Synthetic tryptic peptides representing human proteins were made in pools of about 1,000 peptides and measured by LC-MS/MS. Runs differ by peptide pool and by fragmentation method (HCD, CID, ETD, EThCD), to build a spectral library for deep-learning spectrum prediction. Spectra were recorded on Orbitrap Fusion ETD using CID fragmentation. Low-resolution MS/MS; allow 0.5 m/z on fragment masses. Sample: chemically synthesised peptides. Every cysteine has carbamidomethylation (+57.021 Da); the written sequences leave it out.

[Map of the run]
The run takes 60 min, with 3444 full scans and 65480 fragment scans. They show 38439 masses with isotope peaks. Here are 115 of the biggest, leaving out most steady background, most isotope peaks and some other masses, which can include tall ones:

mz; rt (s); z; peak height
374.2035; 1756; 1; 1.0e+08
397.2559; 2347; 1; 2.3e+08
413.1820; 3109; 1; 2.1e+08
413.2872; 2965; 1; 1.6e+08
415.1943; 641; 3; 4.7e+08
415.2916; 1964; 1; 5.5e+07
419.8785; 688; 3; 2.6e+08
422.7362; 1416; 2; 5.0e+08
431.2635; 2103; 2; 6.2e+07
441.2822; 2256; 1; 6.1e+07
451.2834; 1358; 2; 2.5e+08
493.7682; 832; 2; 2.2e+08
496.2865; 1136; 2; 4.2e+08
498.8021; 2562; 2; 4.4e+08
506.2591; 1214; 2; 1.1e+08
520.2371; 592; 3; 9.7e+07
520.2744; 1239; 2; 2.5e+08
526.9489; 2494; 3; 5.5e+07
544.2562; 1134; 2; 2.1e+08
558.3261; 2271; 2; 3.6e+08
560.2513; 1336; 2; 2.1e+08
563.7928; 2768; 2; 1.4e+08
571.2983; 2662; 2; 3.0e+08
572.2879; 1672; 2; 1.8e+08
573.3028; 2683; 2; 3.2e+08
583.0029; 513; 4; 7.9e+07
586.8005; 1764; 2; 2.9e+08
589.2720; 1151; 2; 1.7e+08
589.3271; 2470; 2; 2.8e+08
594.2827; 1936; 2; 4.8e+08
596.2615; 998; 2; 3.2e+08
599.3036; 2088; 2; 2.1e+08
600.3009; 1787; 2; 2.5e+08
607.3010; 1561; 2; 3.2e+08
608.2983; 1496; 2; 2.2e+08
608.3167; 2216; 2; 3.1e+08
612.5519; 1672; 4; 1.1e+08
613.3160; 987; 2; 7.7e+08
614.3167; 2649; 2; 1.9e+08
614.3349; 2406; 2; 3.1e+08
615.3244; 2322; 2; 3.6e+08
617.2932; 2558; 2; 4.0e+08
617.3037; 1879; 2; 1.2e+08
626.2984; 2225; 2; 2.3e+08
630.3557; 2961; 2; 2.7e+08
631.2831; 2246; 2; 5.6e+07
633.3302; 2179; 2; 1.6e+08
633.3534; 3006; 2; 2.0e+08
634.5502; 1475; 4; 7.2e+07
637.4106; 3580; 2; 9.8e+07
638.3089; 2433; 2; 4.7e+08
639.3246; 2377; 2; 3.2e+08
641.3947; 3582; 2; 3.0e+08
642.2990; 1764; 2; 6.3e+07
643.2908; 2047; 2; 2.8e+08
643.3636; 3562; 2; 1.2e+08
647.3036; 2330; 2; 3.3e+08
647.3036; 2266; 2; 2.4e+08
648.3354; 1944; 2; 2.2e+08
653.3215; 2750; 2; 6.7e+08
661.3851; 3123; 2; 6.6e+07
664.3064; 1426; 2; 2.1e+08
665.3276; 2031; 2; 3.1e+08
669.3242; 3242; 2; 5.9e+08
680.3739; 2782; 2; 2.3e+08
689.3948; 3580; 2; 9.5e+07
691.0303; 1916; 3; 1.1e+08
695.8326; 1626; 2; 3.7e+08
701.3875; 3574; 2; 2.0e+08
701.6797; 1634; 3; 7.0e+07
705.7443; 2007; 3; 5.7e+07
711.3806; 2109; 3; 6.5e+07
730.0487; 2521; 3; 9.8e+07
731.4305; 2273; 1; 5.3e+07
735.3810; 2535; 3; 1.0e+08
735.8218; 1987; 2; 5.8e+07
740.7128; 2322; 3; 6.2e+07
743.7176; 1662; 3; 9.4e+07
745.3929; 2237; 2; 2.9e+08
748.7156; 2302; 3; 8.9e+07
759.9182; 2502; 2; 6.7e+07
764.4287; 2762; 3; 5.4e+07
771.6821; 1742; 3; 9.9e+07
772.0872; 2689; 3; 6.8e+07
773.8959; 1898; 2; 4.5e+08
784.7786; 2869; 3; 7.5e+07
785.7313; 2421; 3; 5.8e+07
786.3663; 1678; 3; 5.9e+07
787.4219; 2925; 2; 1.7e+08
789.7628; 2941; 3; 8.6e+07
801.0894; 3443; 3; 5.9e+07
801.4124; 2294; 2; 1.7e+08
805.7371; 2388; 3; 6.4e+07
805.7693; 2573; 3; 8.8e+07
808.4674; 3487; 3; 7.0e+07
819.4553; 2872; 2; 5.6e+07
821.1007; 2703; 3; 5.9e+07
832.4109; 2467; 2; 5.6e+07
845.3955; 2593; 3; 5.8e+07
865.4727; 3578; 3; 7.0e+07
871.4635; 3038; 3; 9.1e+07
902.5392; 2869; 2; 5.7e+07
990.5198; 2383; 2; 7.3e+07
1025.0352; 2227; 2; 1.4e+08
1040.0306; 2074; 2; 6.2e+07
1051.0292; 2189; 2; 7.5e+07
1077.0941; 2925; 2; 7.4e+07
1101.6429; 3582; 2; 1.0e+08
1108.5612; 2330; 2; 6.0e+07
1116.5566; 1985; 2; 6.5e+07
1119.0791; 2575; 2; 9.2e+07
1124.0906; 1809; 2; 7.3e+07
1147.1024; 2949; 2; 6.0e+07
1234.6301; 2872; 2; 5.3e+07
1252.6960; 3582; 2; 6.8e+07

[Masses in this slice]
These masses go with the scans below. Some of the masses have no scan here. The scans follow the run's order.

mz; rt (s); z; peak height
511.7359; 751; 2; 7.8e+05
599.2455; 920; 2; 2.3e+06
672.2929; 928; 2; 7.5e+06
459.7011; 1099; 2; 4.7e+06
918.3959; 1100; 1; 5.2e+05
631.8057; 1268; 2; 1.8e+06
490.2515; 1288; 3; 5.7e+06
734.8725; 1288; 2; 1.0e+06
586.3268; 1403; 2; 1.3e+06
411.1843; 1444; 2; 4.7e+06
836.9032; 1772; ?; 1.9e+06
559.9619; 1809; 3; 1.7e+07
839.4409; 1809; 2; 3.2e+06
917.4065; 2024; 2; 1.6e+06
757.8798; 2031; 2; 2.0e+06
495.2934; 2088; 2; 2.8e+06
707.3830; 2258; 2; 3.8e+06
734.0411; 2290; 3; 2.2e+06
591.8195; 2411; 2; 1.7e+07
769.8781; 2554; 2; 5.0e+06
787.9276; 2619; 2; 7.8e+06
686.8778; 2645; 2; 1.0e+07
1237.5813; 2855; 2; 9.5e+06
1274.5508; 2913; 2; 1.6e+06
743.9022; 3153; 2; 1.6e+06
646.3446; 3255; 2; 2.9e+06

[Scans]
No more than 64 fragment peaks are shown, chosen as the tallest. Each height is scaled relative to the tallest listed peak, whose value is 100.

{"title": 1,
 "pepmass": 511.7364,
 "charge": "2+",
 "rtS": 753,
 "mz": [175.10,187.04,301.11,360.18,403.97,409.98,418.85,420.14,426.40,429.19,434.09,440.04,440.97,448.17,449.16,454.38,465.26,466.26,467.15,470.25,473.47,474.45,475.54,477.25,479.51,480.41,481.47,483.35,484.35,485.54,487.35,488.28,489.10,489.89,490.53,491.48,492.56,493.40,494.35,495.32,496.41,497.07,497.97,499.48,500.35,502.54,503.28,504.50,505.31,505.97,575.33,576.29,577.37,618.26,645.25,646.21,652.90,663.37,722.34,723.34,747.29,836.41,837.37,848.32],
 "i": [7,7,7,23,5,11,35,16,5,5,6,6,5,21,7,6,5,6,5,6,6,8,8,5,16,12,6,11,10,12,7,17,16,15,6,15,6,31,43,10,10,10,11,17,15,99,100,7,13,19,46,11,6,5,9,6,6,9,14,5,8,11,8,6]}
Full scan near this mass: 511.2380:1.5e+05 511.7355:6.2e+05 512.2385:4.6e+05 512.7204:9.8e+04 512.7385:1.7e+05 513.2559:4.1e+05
Explained peaks:
  175.10 y1 +R
  360.18 y3 +GQ
  488.28 y4 +Q
  575.33 y5 +S
  722.34 y6 +F
  836.41 y7 +N
  418.85 y7^2+
  483.35 y8^2+ +E
  187.04 b2 +GE
  301.11 b3 +N
  448.17 b4 +F
  663.37 b6 +SQ
  848.32 b8 +GQ
  470.25 y4-H2O
  645.25 b6-H2O
  420.14 a4
  502.54 p-H2O^2+
  449.16 b4 13C
  576.29 y5 13C
  723.34 y6 13C
Potential peptides:
1. GENFSQGQR (confident)

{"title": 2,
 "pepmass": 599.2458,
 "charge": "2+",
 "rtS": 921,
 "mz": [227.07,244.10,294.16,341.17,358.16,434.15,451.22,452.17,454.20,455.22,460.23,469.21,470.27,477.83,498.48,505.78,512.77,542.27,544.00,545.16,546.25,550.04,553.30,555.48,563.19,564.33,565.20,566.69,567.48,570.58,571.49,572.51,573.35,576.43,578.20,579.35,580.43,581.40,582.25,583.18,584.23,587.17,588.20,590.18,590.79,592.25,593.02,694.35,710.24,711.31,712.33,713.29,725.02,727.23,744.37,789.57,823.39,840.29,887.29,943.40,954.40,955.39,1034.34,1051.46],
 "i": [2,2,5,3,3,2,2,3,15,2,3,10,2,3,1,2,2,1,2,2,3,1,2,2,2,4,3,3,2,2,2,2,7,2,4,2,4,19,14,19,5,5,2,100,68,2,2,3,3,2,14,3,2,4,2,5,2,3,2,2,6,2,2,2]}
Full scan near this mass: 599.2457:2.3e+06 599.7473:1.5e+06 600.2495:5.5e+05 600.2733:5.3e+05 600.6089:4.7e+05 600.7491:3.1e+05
Explained peaks:
  294.16 y2 +FK
  454.20 y3 +C
  583.18 y4 +E
  712.33 y5 +E
  840.29 y6 +Q
  954.40 y7 +N
  477.83 y7^2+
  358.16 b3 +QDN
  694.35 y5-H2O
  341.17 b3-NH3
  727.23 b6-NH3
  590.18 p-H2O^2+
  455.22 y3 13C
  584.23 y4 13C
  713.29 y5 13C
  955.39 y7 13C
Potential peptides:
1. QDNQEECFK (confident)

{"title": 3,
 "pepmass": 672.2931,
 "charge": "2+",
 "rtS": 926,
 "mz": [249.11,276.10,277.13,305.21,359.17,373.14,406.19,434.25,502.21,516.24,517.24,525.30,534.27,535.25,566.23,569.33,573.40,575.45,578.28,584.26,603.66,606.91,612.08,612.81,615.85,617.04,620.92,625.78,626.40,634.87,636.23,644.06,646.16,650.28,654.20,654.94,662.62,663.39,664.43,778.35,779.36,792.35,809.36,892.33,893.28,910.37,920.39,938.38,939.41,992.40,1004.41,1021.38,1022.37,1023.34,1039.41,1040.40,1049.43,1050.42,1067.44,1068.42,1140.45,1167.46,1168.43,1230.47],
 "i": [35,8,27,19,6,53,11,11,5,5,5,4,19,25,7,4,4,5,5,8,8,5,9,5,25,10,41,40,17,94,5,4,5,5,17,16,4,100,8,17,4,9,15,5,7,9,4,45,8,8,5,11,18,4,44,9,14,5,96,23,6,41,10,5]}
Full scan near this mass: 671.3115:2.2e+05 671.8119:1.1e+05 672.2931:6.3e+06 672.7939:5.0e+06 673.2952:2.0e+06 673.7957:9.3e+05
Explained peaks:
  305.21 y3 +KTG
  434.25 y4 +E
  535.25 y5 +T
  778.35 y7 +NE
  938.38 y8 +C
  1067.44 y9 +E
  534.27 y9^2+
  1230.47 y10 +Y
  615.85 y10^2+
  277.13 b2 +LY
  406.19 b3 +E
  566.23 b4 +C
  809.36 b6 +NE
  910.37 b7 +T
  1039.41 b8 +E
  1167.46 b9 +K
  584.26 b9^2+
  634.87 b10^2+ +T
  920.39 y8-H2O
  1049.43 y9-H2O
  525.30 y9-H2O^2+
  792.35 b6-NH3
  892.33 b7-H2O
  893.28 b7-NH3
  1021.38 b8-H2O
  1022.37 b8-NH3
  249.11 a2
  663.39 p-H2O^2+
  779.36 y7 13C
  939.41 y8 13C
  1023.34 b8-NH3 13C
  1040.40 b8 13C
  1068.42 y9 13C
  1168.43 b9 13C
Potential peptides:
1. LYECNETEKTG (confident)

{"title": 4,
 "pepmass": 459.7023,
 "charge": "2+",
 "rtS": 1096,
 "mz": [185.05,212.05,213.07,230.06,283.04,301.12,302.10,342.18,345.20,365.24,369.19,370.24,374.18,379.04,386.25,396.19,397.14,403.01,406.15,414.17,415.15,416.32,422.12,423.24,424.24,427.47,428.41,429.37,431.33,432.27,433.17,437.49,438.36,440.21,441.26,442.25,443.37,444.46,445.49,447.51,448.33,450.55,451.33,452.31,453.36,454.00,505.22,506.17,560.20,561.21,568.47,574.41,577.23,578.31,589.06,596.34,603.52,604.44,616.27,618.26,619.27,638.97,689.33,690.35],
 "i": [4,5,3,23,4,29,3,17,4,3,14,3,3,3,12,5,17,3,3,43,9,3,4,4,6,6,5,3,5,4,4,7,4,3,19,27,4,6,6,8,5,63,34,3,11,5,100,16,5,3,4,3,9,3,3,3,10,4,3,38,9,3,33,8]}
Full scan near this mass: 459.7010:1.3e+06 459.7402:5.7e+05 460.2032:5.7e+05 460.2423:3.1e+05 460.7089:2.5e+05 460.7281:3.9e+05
Explained peaks:
  342.18 y3 +GEH
  505.22 y4 +Y
  618.26 y5 +I
  689.33 y6 +A
  230.06 b2 +DN
  301.12 b3 +A
  414.17 b4 +I
  577.23 b5 +Y
  212.05 b2-H2O
  283.04 b3-H2O
  396.19 b4-H2O
  397.14 b4-NH3
  560.20 b5-NH3
  616.27 b6-H2O
  450.55 p-H2O^2+
  415.15 b4 13C
  506.17 y4 13C
  578.31 b5 13C
  619.27 y5 13C
  690.35 y6 13C
Potential peptides:
1. DNAIYGEH (confident)

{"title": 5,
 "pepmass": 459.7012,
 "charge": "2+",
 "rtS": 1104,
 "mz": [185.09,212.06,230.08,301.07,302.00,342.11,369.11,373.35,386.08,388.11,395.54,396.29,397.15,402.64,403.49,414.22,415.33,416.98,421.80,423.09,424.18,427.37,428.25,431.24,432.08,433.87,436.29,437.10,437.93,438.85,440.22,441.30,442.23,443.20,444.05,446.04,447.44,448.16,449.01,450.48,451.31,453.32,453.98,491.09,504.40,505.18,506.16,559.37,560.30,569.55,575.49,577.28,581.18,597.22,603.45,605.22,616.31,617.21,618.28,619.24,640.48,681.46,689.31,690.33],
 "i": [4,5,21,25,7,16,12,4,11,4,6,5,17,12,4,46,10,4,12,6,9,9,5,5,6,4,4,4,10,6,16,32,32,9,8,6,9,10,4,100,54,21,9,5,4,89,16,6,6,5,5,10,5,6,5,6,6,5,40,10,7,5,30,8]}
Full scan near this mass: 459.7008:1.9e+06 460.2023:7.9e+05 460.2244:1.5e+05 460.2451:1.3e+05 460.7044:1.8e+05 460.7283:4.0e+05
The same precursor as scan 4 and at about the same time. The peaks in common include scan 4's b2, b3, b4, b5, y3, y4, y5 and y6.
Explained peaks:
  342.11 y3 +GEH
  505.18 y4 +Y
  618.28 y5 +I
  689.31 y6 +A
  230.08 b2 +DN
  301.07 b3 +A
  414.22 b4 +I
  577.28 b5 +Y
  212.06 b2-H2O
  397.15 b4-NH3
  560.30 b5-NH3
  616.31 b6-H2O
  450.48 p-H2O^2+
  415.33 b4 13C
  506.16 y4 13C
  619.24 y5 13C
  690.33 y6 13C
Potential peptides:
1. DNAIYGEH (confident)

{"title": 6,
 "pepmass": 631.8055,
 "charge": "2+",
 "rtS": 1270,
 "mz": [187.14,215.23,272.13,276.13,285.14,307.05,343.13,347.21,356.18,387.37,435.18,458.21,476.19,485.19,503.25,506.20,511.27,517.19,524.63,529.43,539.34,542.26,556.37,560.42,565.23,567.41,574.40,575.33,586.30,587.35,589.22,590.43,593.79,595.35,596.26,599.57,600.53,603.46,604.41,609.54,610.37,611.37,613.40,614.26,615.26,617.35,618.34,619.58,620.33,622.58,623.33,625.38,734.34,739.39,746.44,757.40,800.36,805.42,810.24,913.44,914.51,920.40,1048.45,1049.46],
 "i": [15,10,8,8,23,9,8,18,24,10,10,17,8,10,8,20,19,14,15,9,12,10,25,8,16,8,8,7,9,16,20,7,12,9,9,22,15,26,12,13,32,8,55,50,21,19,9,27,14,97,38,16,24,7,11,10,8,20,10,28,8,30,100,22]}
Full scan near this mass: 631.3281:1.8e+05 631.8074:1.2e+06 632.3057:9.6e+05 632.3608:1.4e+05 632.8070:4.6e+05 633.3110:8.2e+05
Explained peaks:
  307.05 y2 +CK
  435.18 y3 +Q
  506.20 y4 +A
  734.34 y6 +VE
  805.42 y7 +A
  920.40 y8 +D
  1048.45 y10 +GA
  215.23 b2 +TI
  272.13 b3 +G
  343.13 b4 +A
  458.21 b5 +D
  757.40 b8 +AVE
  511.27 b6-H2O
  610.37 b7-H2O
  739.39 b8-H2O
  187.14 a2
  800.36 a9
  622.58 p-H2O^2+
  611.37 b7-H2O 13C
  1049.46 y10 13C
Potential peptides:
1. TIGADAVEAQCK (confident)

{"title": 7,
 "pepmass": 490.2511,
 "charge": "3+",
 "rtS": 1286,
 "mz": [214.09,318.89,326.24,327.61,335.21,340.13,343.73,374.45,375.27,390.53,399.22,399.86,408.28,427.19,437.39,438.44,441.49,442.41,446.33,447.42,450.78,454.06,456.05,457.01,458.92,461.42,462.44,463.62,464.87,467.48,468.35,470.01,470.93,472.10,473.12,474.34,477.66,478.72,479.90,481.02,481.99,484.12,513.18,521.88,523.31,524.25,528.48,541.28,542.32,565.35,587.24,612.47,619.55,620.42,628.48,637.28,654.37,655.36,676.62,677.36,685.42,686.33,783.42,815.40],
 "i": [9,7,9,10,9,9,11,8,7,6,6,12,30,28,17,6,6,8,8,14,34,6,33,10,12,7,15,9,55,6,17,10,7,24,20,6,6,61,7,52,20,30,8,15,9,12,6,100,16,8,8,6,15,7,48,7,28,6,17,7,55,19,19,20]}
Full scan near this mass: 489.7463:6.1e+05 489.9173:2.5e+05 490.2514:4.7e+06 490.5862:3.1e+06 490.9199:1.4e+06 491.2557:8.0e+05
Explained peaks:
  340.13 y3 +ALH
  427.19 y4 +S
  541.28 y5 +N
  654.37 y6 +L
  327.61 y6^2+
  783.42 y7 +E
  628.48 y11^2+
  685.42 y12^2+ +N
  214.09 b2 +VN
  343.73 b6^2+
  815.40 b7 +E
  408.28 b7^2+
  464.87 b8^2+ +L
  521.88 b9^2+ +N
  565.35 b10^2+ +S
  523.31 y5-H2O
  524.25 y5-NH3
  399.22 b7-H2O^2+
  456.05 y8^2+ or b8-H2O^2+
  542.32 y5 13C
  655.36 y6 13C
Potential peptides:
1. VNKDTQELNSALH (confident)

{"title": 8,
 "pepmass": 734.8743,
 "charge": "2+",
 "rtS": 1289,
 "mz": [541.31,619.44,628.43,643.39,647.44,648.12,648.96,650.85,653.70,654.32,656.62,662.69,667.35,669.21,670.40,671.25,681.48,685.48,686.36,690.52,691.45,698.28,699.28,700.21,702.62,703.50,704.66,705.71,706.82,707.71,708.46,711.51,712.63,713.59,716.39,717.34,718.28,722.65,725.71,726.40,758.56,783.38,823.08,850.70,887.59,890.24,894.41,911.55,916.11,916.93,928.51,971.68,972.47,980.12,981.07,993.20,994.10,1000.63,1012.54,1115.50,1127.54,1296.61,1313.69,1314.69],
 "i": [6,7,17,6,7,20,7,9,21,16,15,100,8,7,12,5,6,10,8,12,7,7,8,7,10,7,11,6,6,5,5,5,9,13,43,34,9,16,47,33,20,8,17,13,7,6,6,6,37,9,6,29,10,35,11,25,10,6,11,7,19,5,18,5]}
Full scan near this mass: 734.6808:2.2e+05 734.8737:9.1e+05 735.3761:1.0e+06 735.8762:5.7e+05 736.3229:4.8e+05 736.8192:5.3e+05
The same neutral mass as scan 7, in a different charge state and at about the same time. The peaks in common include scan 7's y6, y7, y11^2+ and y12^2+.
Explained peaks:
  654.32 y6
  783.38 y7 +E
  1012.54 y9 +TQ
  1127.54 y10 +D
  628.43 y11^2+ +K
  685.48 y12^2+ +N
  928.51 b8
  1313.69 b12
  894.41 y8-NH3
  669.21 b6-NH3
  1296.61 b12-NH3
  725.71 p-H2O^2+
  1314.69 b12 13C
Potential peptides:
1. VNKDTQELNSALH (confident)

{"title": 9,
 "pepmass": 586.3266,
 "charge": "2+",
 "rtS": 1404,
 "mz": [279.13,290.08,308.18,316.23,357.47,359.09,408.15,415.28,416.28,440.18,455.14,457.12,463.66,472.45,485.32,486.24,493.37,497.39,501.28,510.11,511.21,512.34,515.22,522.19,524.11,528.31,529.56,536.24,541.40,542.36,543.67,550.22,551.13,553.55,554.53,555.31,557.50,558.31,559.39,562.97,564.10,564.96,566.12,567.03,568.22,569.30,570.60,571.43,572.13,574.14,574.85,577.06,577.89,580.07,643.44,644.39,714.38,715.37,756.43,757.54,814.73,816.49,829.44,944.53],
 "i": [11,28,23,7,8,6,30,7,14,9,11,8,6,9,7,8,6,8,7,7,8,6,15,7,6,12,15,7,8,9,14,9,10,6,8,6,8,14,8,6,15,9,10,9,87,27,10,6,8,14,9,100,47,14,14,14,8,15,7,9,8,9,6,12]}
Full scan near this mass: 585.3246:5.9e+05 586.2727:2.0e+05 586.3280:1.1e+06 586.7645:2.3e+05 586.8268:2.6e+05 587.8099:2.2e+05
Explained peaks:
  416.28 y3 +LQR
  515.22 y4 +V
  644.39 y5 +E
  715.37 y6 +A
  816.49 y7 +T
  944.53 y8 +Q
  457.12 b4
  528.31 b5 +A
  756.43 b7 +EV
  497.39 y4-H2O
  440.18 b4-NH3
  511.21 b5-NH3
  577.06 p-H2O^2+
Potential peptides:
1. LNQTAEVLQR (confident)

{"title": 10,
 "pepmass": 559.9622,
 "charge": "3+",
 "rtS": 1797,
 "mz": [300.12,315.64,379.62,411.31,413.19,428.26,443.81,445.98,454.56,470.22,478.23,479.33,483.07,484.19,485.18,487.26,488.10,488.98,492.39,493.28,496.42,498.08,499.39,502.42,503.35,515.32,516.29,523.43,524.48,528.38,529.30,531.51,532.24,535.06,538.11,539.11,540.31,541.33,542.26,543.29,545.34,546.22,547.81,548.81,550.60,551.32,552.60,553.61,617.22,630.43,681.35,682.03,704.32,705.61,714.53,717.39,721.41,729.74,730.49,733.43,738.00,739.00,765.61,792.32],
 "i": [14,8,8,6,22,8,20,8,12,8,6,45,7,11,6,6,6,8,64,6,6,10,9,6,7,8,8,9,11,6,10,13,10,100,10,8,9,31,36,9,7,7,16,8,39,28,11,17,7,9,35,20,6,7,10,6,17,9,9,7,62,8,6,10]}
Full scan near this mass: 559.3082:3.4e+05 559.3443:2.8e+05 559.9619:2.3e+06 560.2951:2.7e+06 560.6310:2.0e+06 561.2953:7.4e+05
Explained peaks:
  721.41 y6
  792.32 y7 +A
  714.53 y13^2+
  502.42 b5
  630.43 b6 +Q
  315.64 b6^2+
  443.81 b8^2+ +QQ
  479.33 b9^2+ +A
  681.35 b12^2+ +FKE
  738.00 b13^2+ +L
  492.39 b13^3+
  535.06 b14^3+ +Q
  300.12 y3-NH3
  428.26 y4-H2O
  704.32 y6-NH3
  484.19 b5-H2O
Potential peptides:
1. HLPGPQQQAFKELQG (confident)

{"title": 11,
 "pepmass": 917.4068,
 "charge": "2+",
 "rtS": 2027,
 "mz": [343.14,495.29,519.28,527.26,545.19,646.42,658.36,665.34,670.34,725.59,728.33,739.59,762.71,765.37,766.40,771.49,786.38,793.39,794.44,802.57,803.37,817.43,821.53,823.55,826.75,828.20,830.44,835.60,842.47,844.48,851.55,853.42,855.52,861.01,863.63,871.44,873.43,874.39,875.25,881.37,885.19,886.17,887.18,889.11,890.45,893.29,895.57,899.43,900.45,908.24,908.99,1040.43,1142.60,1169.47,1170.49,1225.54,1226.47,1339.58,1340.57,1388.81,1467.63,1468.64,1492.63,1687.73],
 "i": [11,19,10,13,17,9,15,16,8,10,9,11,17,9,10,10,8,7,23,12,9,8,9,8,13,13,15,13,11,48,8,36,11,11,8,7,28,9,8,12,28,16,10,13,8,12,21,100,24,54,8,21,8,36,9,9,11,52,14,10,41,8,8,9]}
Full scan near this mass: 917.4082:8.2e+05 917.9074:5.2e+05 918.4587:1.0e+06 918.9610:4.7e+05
Explained peaks:
  495.29 y4
  665.34 y6 +GL
  794.44 y7 +E
  1225.54 y10 +RQF
  765.37 b6
  893.29 b7 +Q
  1040.43 b8 +F
  1169.47 b9 +E
  1226.47 b10 +G
  1339.58 b11 +L
  670.34 b11^2+
  1467.63 b12 +Q
  1687.73 b14 +GY
  844.48 b14^2+
  851.55 y14-H2O^2+
  908.24 p-H2O^2+
  1170.49 b9 13C
  1340.57 b11 13C
  1468.64 b12 13C
Potential peptides:
1. NDSEYRQFEGLQGYQ (confident)

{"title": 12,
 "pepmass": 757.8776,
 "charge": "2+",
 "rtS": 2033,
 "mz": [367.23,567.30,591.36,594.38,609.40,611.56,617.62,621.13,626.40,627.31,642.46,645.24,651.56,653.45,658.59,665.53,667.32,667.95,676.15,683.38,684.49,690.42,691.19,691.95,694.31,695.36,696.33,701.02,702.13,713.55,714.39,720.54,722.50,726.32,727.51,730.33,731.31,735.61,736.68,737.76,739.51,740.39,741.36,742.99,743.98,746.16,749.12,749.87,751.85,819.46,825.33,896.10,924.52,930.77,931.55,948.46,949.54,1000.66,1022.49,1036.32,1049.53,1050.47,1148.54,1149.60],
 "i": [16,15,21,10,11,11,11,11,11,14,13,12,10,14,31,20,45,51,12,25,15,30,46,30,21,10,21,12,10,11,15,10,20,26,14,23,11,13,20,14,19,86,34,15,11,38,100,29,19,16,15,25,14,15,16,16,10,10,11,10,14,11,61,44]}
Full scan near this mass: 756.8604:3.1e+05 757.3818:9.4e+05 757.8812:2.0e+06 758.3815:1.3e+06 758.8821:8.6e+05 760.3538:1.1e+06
Explained peaks:
  367.23 y3 +GQY
  567.30 y5 +TV
  696.33 y6 +E
  825.33 y7 +E
  924.52 y8 +V
  591.36 b5
  690.42 b6 +V
  819.46 b7 +E
  948.46 b8 +E
  1049.53 b9 +T
  1148.54 b10 +V
  667.32 b12^2+ +GQ
  931.55 b8-NH3
  749.12 p-H2O^2+
  949.54 b8 13C
  1050.47 b9 13C
  1149.60 b10 13C
Potential peptides:
1. GRTYIVEETVGQY (confident)

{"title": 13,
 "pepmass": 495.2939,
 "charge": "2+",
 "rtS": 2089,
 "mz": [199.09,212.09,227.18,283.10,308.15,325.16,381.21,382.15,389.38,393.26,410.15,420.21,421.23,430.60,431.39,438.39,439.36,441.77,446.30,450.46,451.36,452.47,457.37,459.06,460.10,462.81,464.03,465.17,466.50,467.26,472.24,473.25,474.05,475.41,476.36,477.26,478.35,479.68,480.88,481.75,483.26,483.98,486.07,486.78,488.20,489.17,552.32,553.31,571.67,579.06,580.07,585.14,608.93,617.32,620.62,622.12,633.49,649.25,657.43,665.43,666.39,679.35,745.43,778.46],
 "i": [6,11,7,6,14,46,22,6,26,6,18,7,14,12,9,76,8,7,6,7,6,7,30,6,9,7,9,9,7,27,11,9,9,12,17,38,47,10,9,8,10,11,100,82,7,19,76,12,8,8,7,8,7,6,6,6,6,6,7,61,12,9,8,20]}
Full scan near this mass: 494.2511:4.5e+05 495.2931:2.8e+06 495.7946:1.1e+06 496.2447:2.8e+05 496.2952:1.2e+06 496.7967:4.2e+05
Explained peaks:
  389.38 y3 +TLR
  552.32 y4 +Y
  665.43 y5 +I
  778.46 y6 +L
  212.09 b2 +NP
  325.16 b3 +L
  308.15 b3-NH3
  420.21 b4-H2O
  421.23 b4-NH3
  438.39 y7^2+ or b4
  486.07 p-H2O^2+
  553.31 y4 13C
  666.39 y5 13C
Potential peptides:
1. NPLIYTLR (possible)
2. NPIIYTLR (possible)
Mass alone cannot separate the I and L versions.

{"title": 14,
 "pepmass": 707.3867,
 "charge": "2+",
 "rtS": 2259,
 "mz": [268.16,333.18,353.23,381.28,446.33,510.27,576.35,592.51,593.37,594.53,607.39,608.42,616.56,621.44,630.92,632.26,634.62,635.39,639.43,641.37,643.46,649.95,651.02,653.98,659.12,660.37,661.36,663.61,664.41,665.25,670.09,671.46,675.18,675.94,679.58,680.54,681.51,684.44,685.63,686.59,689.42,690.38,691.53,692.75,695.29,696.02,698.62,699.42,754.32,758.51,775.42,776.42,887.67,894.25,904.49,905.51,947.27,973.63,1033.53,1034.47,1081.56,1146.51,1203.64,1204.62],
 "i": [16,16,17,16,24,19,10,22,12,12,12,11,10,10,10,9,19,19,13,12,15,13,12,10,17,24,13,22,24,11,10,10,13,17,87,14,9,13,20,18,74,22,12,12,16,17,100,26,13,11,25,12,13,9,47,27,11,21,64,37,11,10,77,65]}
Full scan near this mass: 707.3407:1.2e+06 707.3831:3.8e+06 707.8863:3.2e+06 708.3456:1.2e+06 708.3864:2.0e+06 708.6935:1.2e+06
Explained peaks:
  333.18 y3 +ASR
  446.33 y4 +I
  660.37 y6 +TI
  775.42 y7 +D
  904.49 y8 +E
  1033.53 y9 +E
  1146.51 y10 +L
  1203.64 y11 +G
  268.16 b3 +PIG
  381.28 b4 +L
  510.27 b5 +E
  639.43 b6 +E
  754.32 b7 +D
  1081.56 b10 +TII
  621.44 b6-H2O
  353.23 a4
  698.62 p-H2O^2+
  661.36 y6 13C
  776.42 y7 13C
  905.51 y8 13C
  1034.47 y9 13C
  1204.62 y11 13C
Potential peptides:
1. PIGLEEDTIIASR (confident)

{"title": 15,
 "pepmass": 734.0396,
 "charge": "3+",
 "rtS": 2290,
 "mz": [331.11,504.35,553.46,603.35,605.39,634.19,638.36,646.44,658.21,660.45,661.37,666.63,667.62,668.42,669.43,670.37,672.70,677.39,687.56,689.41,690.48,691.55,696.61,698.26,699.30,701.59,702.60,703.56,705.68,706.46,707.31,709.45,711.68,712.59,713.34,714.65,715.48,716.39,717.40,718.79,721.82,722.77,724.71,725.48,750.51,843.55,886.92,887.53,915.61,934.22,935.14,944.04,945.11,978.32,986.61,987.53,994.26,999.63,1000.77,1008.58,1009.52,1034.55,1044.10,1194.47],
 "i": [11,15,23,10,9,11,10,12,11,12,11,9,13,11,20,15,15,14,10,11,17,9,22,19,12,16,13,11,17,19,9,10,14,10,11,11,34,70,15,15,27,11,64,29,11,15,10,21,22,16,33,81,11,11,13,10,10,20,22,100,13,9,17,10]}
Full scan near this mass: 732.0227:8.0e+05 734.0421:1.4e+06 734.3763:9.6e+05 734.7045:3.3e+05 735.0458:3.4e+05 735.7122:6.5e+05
Explained peaks: none made
Potential peptides: no reliable match

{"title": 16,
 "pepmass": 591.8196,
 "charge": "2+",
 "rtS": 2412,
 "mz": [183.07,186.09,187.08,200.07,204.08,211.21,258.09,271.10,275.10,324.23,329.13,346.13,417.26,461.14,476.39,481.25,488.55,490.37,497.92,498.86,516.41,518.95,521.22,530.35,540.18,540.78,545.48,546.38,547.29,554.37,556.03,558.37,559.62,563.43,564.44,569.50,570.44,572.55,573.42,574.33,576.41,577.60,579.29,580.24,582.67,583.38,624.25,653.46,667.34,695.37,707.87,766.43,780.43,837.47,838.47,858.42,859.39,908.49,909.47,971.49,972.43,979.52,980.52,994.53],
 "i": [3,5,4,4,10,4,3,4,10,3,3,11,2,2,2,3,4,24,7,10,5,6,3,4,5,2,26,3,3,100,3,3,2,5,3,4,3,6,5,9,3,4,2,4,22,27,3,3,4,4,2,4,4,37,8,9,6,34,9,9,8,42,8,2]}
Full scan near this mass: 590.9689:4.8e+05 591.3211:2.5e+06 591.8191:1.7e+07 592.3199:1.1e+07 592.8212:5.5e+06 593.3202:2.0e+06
Explained peaks:
  204.08 y2 +QG
  275.10 y3 +A
  346.13 y4 +A
  417.26 y5 +A
  530.35 y6 +L
  667.34 y7 +H
  780.43 y8 +L
  994.53 y10 +TL
  516.41 b5
  653.46 b6 +H
  766.43 b7 +L
  837.47 b8 +A
  908.49 b9 +A
  979.52 b10 +A
  490.37 b10^2+
  186.09 y2-H2O
  258.09 y3-NH3
  329.13 y4-NH3
  554.37 b11^2+ or y11-H2O^2+
  582.67 p-H2O^2+
  838.47 b8 13C
  909.47 b9 13C
  980.52 b10 13C
Potential peptides:
1. GMTLLHLAAAQG (confident)

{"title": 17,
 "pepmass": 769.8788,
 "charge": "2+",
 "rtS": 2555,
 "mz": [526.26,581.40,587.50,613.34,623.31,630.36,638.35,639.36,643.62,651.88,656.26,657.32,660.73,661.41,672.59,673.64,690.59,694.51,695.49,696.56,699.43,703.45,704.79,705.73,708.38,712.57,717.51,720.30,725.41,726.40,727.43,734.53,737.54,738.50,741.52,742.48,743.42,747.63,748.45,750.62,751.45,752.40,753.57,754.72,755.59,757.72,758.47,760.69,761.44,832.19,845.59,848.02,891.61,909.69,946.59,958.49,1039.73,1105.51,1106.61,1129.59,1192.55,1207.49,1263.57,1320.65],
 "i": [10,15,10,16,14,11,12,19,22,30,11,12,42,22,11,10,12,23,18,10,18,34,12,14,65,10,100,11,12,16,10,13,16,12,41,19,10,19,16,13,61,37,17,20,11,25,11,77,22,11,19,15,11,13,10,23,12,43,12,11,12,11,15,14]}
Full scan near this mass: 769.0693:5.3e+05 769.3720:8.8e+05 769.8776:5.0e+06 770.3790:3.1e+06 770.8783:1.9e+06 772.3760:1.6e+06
Explained peaks:
  581.40 y6
  694.51 y7 +L
  726.40 y14^2+
  845.59 b8
  958.49 b9 +L
  1105.51 b10 +F
  1192.55 b11 +S
  1263.57 b12 +A
  1320.65 b13 +G
  717.51 b14^2+ or y14-H2O^2+
  760.69 p-H2O^2+
  1106.61 b10 13C
Potential peptides:
1. SSHPTYTALFSAGLS (confident)

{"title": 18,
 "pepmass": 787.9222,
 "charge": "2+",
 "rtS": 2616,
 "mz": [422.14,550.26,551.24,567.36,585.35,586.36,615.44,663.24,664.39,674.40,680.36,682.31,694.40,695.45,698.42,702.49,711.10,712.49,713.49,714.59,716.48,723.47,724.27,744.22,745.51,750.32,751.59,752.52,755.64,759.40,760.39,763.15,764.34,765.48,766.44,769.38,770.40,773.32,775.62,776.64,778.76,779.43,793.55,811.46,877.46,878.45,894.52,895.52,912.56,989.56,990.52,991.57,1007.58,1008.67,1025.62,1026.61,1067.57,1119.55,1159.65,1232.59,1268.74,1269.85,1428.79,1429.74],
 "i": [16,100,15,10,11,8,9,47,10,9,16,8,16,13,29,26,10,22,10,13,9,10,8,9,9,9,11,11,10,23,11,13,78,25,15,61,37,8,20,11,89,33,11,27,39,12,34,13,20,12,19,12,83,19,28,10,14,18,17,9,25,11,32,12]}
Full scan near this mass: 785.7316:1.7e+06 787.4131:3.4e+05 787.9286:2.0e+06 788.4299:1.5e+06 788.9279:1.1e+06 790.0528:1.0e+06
Explained peaks:
  422.14 y3 +DCQ
  550.26 y4 +K
  663.24 y5 +L
  764.34 y6 +T
  877.46 y7 +L
  990.52 y8 +I
  1119.55 y9 +E
  1232.59 y10 +L
  585.35 b6
  698.42 b7 +I
  811.46 b8 +L
  912.56 b9 +T
  1025.62 b10 +L
  1268.74 b12 +KD
  1428.79 b13 +C
  567.36 b6-H2O
  680.36 b7-H2O
  793.55 b8-H2O
  894.52 b9-H2O
  1007.58 b10-H2O
  778.76 p-H2O^2+
  551.24 y4 13C
  664.39 y5 13C
  765.48 y6 13C
  878.45 y7 13C
  895.52 b9-H2O 13C
  991.57 y8 13C
  1008.67 b10-H2O 13C
  1026.61 b10 13C
  1269.85 b12 13C
  1429.74 b13 13C
Potential peptides:
1. VAATLEILTLKDCQ (probable)

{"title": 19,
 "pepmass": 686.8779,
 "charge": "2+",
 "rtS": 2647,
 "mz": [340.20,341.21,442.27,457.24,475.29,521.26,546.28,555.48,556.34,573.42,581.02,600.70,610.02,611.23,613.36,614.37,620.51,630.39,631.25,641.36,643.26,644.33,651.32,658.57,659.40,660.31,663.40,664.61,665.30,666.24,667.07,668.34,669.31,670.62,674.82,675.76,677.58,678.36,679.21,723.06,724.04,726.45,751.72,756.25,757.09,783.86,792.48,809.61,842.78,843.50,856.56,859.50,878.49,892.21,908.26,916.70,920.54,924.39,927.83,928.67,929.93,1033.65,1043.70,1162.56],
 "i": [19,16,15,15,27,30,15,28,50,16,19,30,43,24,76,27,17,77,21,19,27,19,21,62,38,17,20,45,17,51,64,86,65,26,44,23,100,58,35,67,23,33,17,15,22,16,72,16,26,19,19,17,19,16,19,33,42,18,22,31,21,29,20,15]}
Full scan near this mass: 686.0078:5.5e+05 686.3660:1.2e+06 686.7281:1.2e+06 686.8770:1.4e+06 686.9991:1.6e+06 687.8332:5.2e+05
Explained peaks:
  792.48 y7
  920.54 y8 +Q
  1033.65 y9 +L
  1162.56 y10 +E
  630.39 y11^2+ +P
  340.20 b3 +LPE
Potential peptides:
1. LPELQLFQAEGK (probable)

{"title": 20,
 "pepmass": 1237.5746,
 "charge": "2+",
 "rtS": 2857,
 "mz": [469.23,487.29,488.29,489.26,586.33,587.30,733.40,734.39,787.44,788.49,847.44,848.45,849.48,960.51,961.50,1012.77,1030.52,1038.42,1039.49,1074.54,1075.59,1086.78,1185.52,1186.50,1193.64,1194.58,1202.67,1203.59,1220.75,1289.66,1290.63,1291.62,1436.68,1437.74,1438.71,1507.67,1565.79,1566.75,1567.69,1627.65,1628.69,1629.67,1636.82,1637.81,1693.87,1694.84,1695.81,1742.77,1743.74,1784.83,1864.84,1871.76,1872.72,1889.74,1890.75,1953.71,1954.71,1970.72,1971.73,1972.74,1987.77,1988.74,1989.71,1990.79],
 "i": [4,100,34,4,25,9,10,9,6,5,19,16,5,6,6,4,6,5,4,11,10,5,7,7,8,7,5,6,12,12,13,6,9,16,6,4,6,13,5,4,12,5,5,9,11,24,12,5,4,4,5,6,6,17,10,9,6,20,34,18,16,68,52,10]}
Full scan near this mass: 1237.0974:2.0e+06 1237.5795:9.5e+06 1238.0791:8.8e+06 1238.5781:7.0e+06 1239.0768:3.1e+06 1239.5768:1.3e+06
Explained peaks:
  487.29 y4
  586.33 y5 +V
  733.40 y6 +F
  847.44 y7 +N
  960.51 y8 +L
  1074.54 y9 +N
  1202.67 y10 +Q
  1289.66 y11 +S
  1436.68 y12 +F
  1565.79 y13 +E
  1636.82 y14 +A
  1693.87 y15 +G
  1012.77 y18^2+ +CGL
  1038.42 b10
  1185.52 b11 +F
  1627.65 b15
  1987.77 b18 +NFV
  469.23 y4-H2O
  1871.76 b17-NH3
  488.29 y4 13C
  587.30 y5 13C
  1039.49 b10 13C
  1872.72 b17-NH3 13C
Potential peptides:
1. SSEFCGLGAEFSQNLNFVPSQR (confident)

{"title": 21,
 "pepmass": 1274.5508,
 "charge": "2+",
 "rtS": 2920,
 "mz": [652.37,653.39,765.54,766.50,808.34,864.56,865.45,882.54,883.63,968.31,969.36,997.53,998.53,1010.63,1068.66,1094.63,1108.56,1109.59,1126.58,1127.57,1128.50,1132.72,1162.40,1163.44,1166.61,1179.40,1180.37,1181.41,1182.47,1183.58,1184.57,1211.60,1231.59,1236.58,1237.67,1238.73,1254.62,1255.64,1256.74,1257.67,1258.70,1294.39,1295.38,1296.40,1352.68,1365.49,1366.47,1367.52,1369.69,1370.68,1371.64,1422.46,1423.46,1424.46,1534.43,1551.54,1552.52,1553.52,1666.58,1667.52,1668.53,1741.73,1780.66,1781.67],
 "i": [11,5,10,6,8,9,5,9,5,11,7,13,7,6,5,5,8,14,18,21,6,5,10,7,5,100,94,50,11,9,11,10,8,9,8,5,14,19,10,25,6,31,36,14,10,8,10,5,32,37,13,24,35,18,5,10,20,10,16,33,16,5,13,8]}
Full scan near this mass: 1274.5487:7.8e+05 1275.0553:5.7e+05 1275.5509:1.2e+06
Explained peaks:
  808.34 y6
  968.31 y7 +C
  1179.40 y9 +PN
  1294.39 y10 +D
  1365.49 y11 +A
  1422.46 y12 +G
  1551.54 y13 +E
  1666.58 y14 +D
  882.54 b8
  997.53 b9 +D
  1126.58 b10 +E
  1254.62 b12 +GA
  1369.69 b13 +D
  1162.40 y9-NH3
  1534.43 y13-NH3
  864.56 b8-H2O
  1108.56 b10-H2O
  1109.59 b10-NH3
  1166.61 b11-NH3
  1236.58 b12-H2O
  1352.68 b13-NH3
  883.63 b8 13C
  969.36 y7 13C
  998.53 b9 13C
  1163.44 y9-NH3 13C
  1180.37 y9 13C
  1237.67 b12-H2O 13C
Potential peptides:
1. VSVIEQLLDEGADPNCCDEDNR (probable)

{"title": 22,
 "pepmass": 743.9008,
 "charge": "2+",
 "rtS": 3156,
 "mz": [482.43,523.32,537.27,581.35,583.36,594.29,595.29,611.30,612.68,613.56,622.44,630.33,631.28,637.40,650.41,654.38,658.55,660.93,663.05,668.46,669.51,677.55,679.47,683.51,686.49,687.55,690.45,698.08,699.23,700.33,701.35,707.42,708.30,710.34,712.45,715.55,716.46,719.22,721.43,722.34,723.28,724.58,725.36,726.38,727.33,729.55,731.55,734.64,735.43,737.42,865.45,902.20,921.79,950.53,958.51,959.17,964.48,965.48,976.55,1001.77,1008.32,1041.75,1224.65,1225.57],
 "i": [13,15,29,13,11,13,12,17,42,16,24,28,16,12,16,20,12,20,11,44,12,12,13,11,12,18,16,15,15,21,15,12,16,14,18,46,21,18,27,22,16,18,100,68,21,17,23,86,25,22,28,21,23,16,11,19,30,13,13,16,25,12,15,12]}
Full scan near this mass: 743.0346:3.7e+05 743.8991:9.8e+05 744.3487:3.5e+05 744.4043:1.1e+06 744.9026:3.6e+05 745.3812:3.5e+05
Explained peaks:
  537.27 y4
  650.41 y5 +I
  737.42 y6 +S
  865.45 y7 +Q
  964.48 y8 +V
  1224.65 y10 +FL
  612.68 y10^2+
  523.32 b4
  622.44 b5 +V
  950.53 b8 +QSI
  734.64 p-H2O^2+
  965.48 y8 13C
  1225.57 y10 13C
Potential peptides:
1. YVFLVQSIFQDK (confident)

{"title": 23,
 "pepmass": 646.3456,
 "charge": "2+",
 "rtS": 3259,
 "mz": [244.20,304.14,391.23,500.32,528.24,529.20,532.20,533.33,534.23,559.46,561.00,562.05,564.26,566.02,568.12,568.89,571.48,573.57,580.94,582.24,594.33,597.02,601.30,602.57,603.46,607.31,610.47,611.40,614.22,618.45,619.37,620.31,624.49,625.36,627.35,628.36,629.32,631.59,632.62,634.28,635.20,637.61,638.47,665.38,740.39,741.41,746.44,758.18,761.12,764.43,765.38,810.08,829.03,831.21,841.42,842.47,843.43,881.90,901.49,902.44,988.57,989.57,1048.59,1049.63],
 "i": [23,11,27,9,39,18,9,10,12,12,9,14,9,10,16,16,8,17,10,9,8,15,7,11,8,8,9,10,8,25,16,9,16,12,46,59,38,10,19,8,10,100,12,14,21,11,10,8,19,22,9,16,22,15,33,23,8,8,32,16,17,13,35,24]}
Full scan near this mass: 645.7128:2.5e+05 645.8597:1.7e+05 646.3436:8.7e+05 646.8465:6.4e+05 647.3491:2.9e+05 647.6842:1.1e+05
Explained peaks:
  244.20 y2 +PQ
  391.23 y3 +F
  528.24 y4 +H
  627.35 y5 +V
  740.39 y6 +L
  841.42 y7 +T
  988.57 y8 +F
  597.02 y10^2+ +GF
  304.14 b3 +VGF
  665.38 b6 +FTL
  764.43 b7 +V
  901.49 b8 +H
  1048.59 b9 +F
  534.23 b5-H2O
  746.44 b7-H2O
  637.61 p-H2O^2+
  529.20 y4 13C
  741.41 y6 13C
  765.38 b7 13C
  902.44 b8 13C
  989.57 y8 13C
  1049.63 b9 13C
Potential peptides:
1. VGFFTLVHFPQ (confident)

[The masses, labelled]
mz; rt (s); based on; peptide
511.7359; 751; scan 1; GENFSQGQR
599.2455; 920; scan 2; QDNQEECFK
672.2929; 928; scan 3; LYECNETEKTG
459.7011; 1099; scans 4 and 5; DNAIYGEH
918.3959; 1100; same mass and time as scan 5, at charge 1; DNAIYGEH
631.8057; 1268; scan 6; TIGADAVEAQCK
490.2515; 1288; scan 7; VNKDTQELNSALH
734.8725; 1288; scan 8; VNKDTQELNSALH
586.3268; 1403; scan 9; LNQTAEVLQR
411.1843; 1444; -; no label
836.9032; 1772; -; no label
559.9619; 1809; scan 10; HLPGPQQQAFKELQG
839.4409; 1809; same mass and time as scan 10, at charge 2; HLPGPQQQAFKELQG
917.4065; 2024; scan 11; NDSEYRQFEGLQGYQ
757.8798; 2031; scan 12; GRTYIVEETVGQY
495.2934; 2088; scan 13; NPLIYTLR (I or L uncertain)
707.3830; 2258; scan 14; PIGLEEDTIIASR
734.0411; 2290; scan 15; no label
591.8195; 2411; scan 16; GMTLLHLAAAQG
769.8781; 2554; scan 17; SSHPTYTALFSAGLS
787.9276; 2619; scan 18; VAATLEILTLKDCQ
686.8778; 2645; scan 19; LPELQLFQAEGK
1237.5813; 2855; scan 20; SSEFCGLGAEFSQNLNFVPSQR
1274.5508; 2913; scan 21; VSVIEQLLDEGADPNCCDEDNR
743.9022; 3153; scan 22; YVFLVQSIFQDK
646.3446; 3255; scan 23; VGFFTLVHFPQ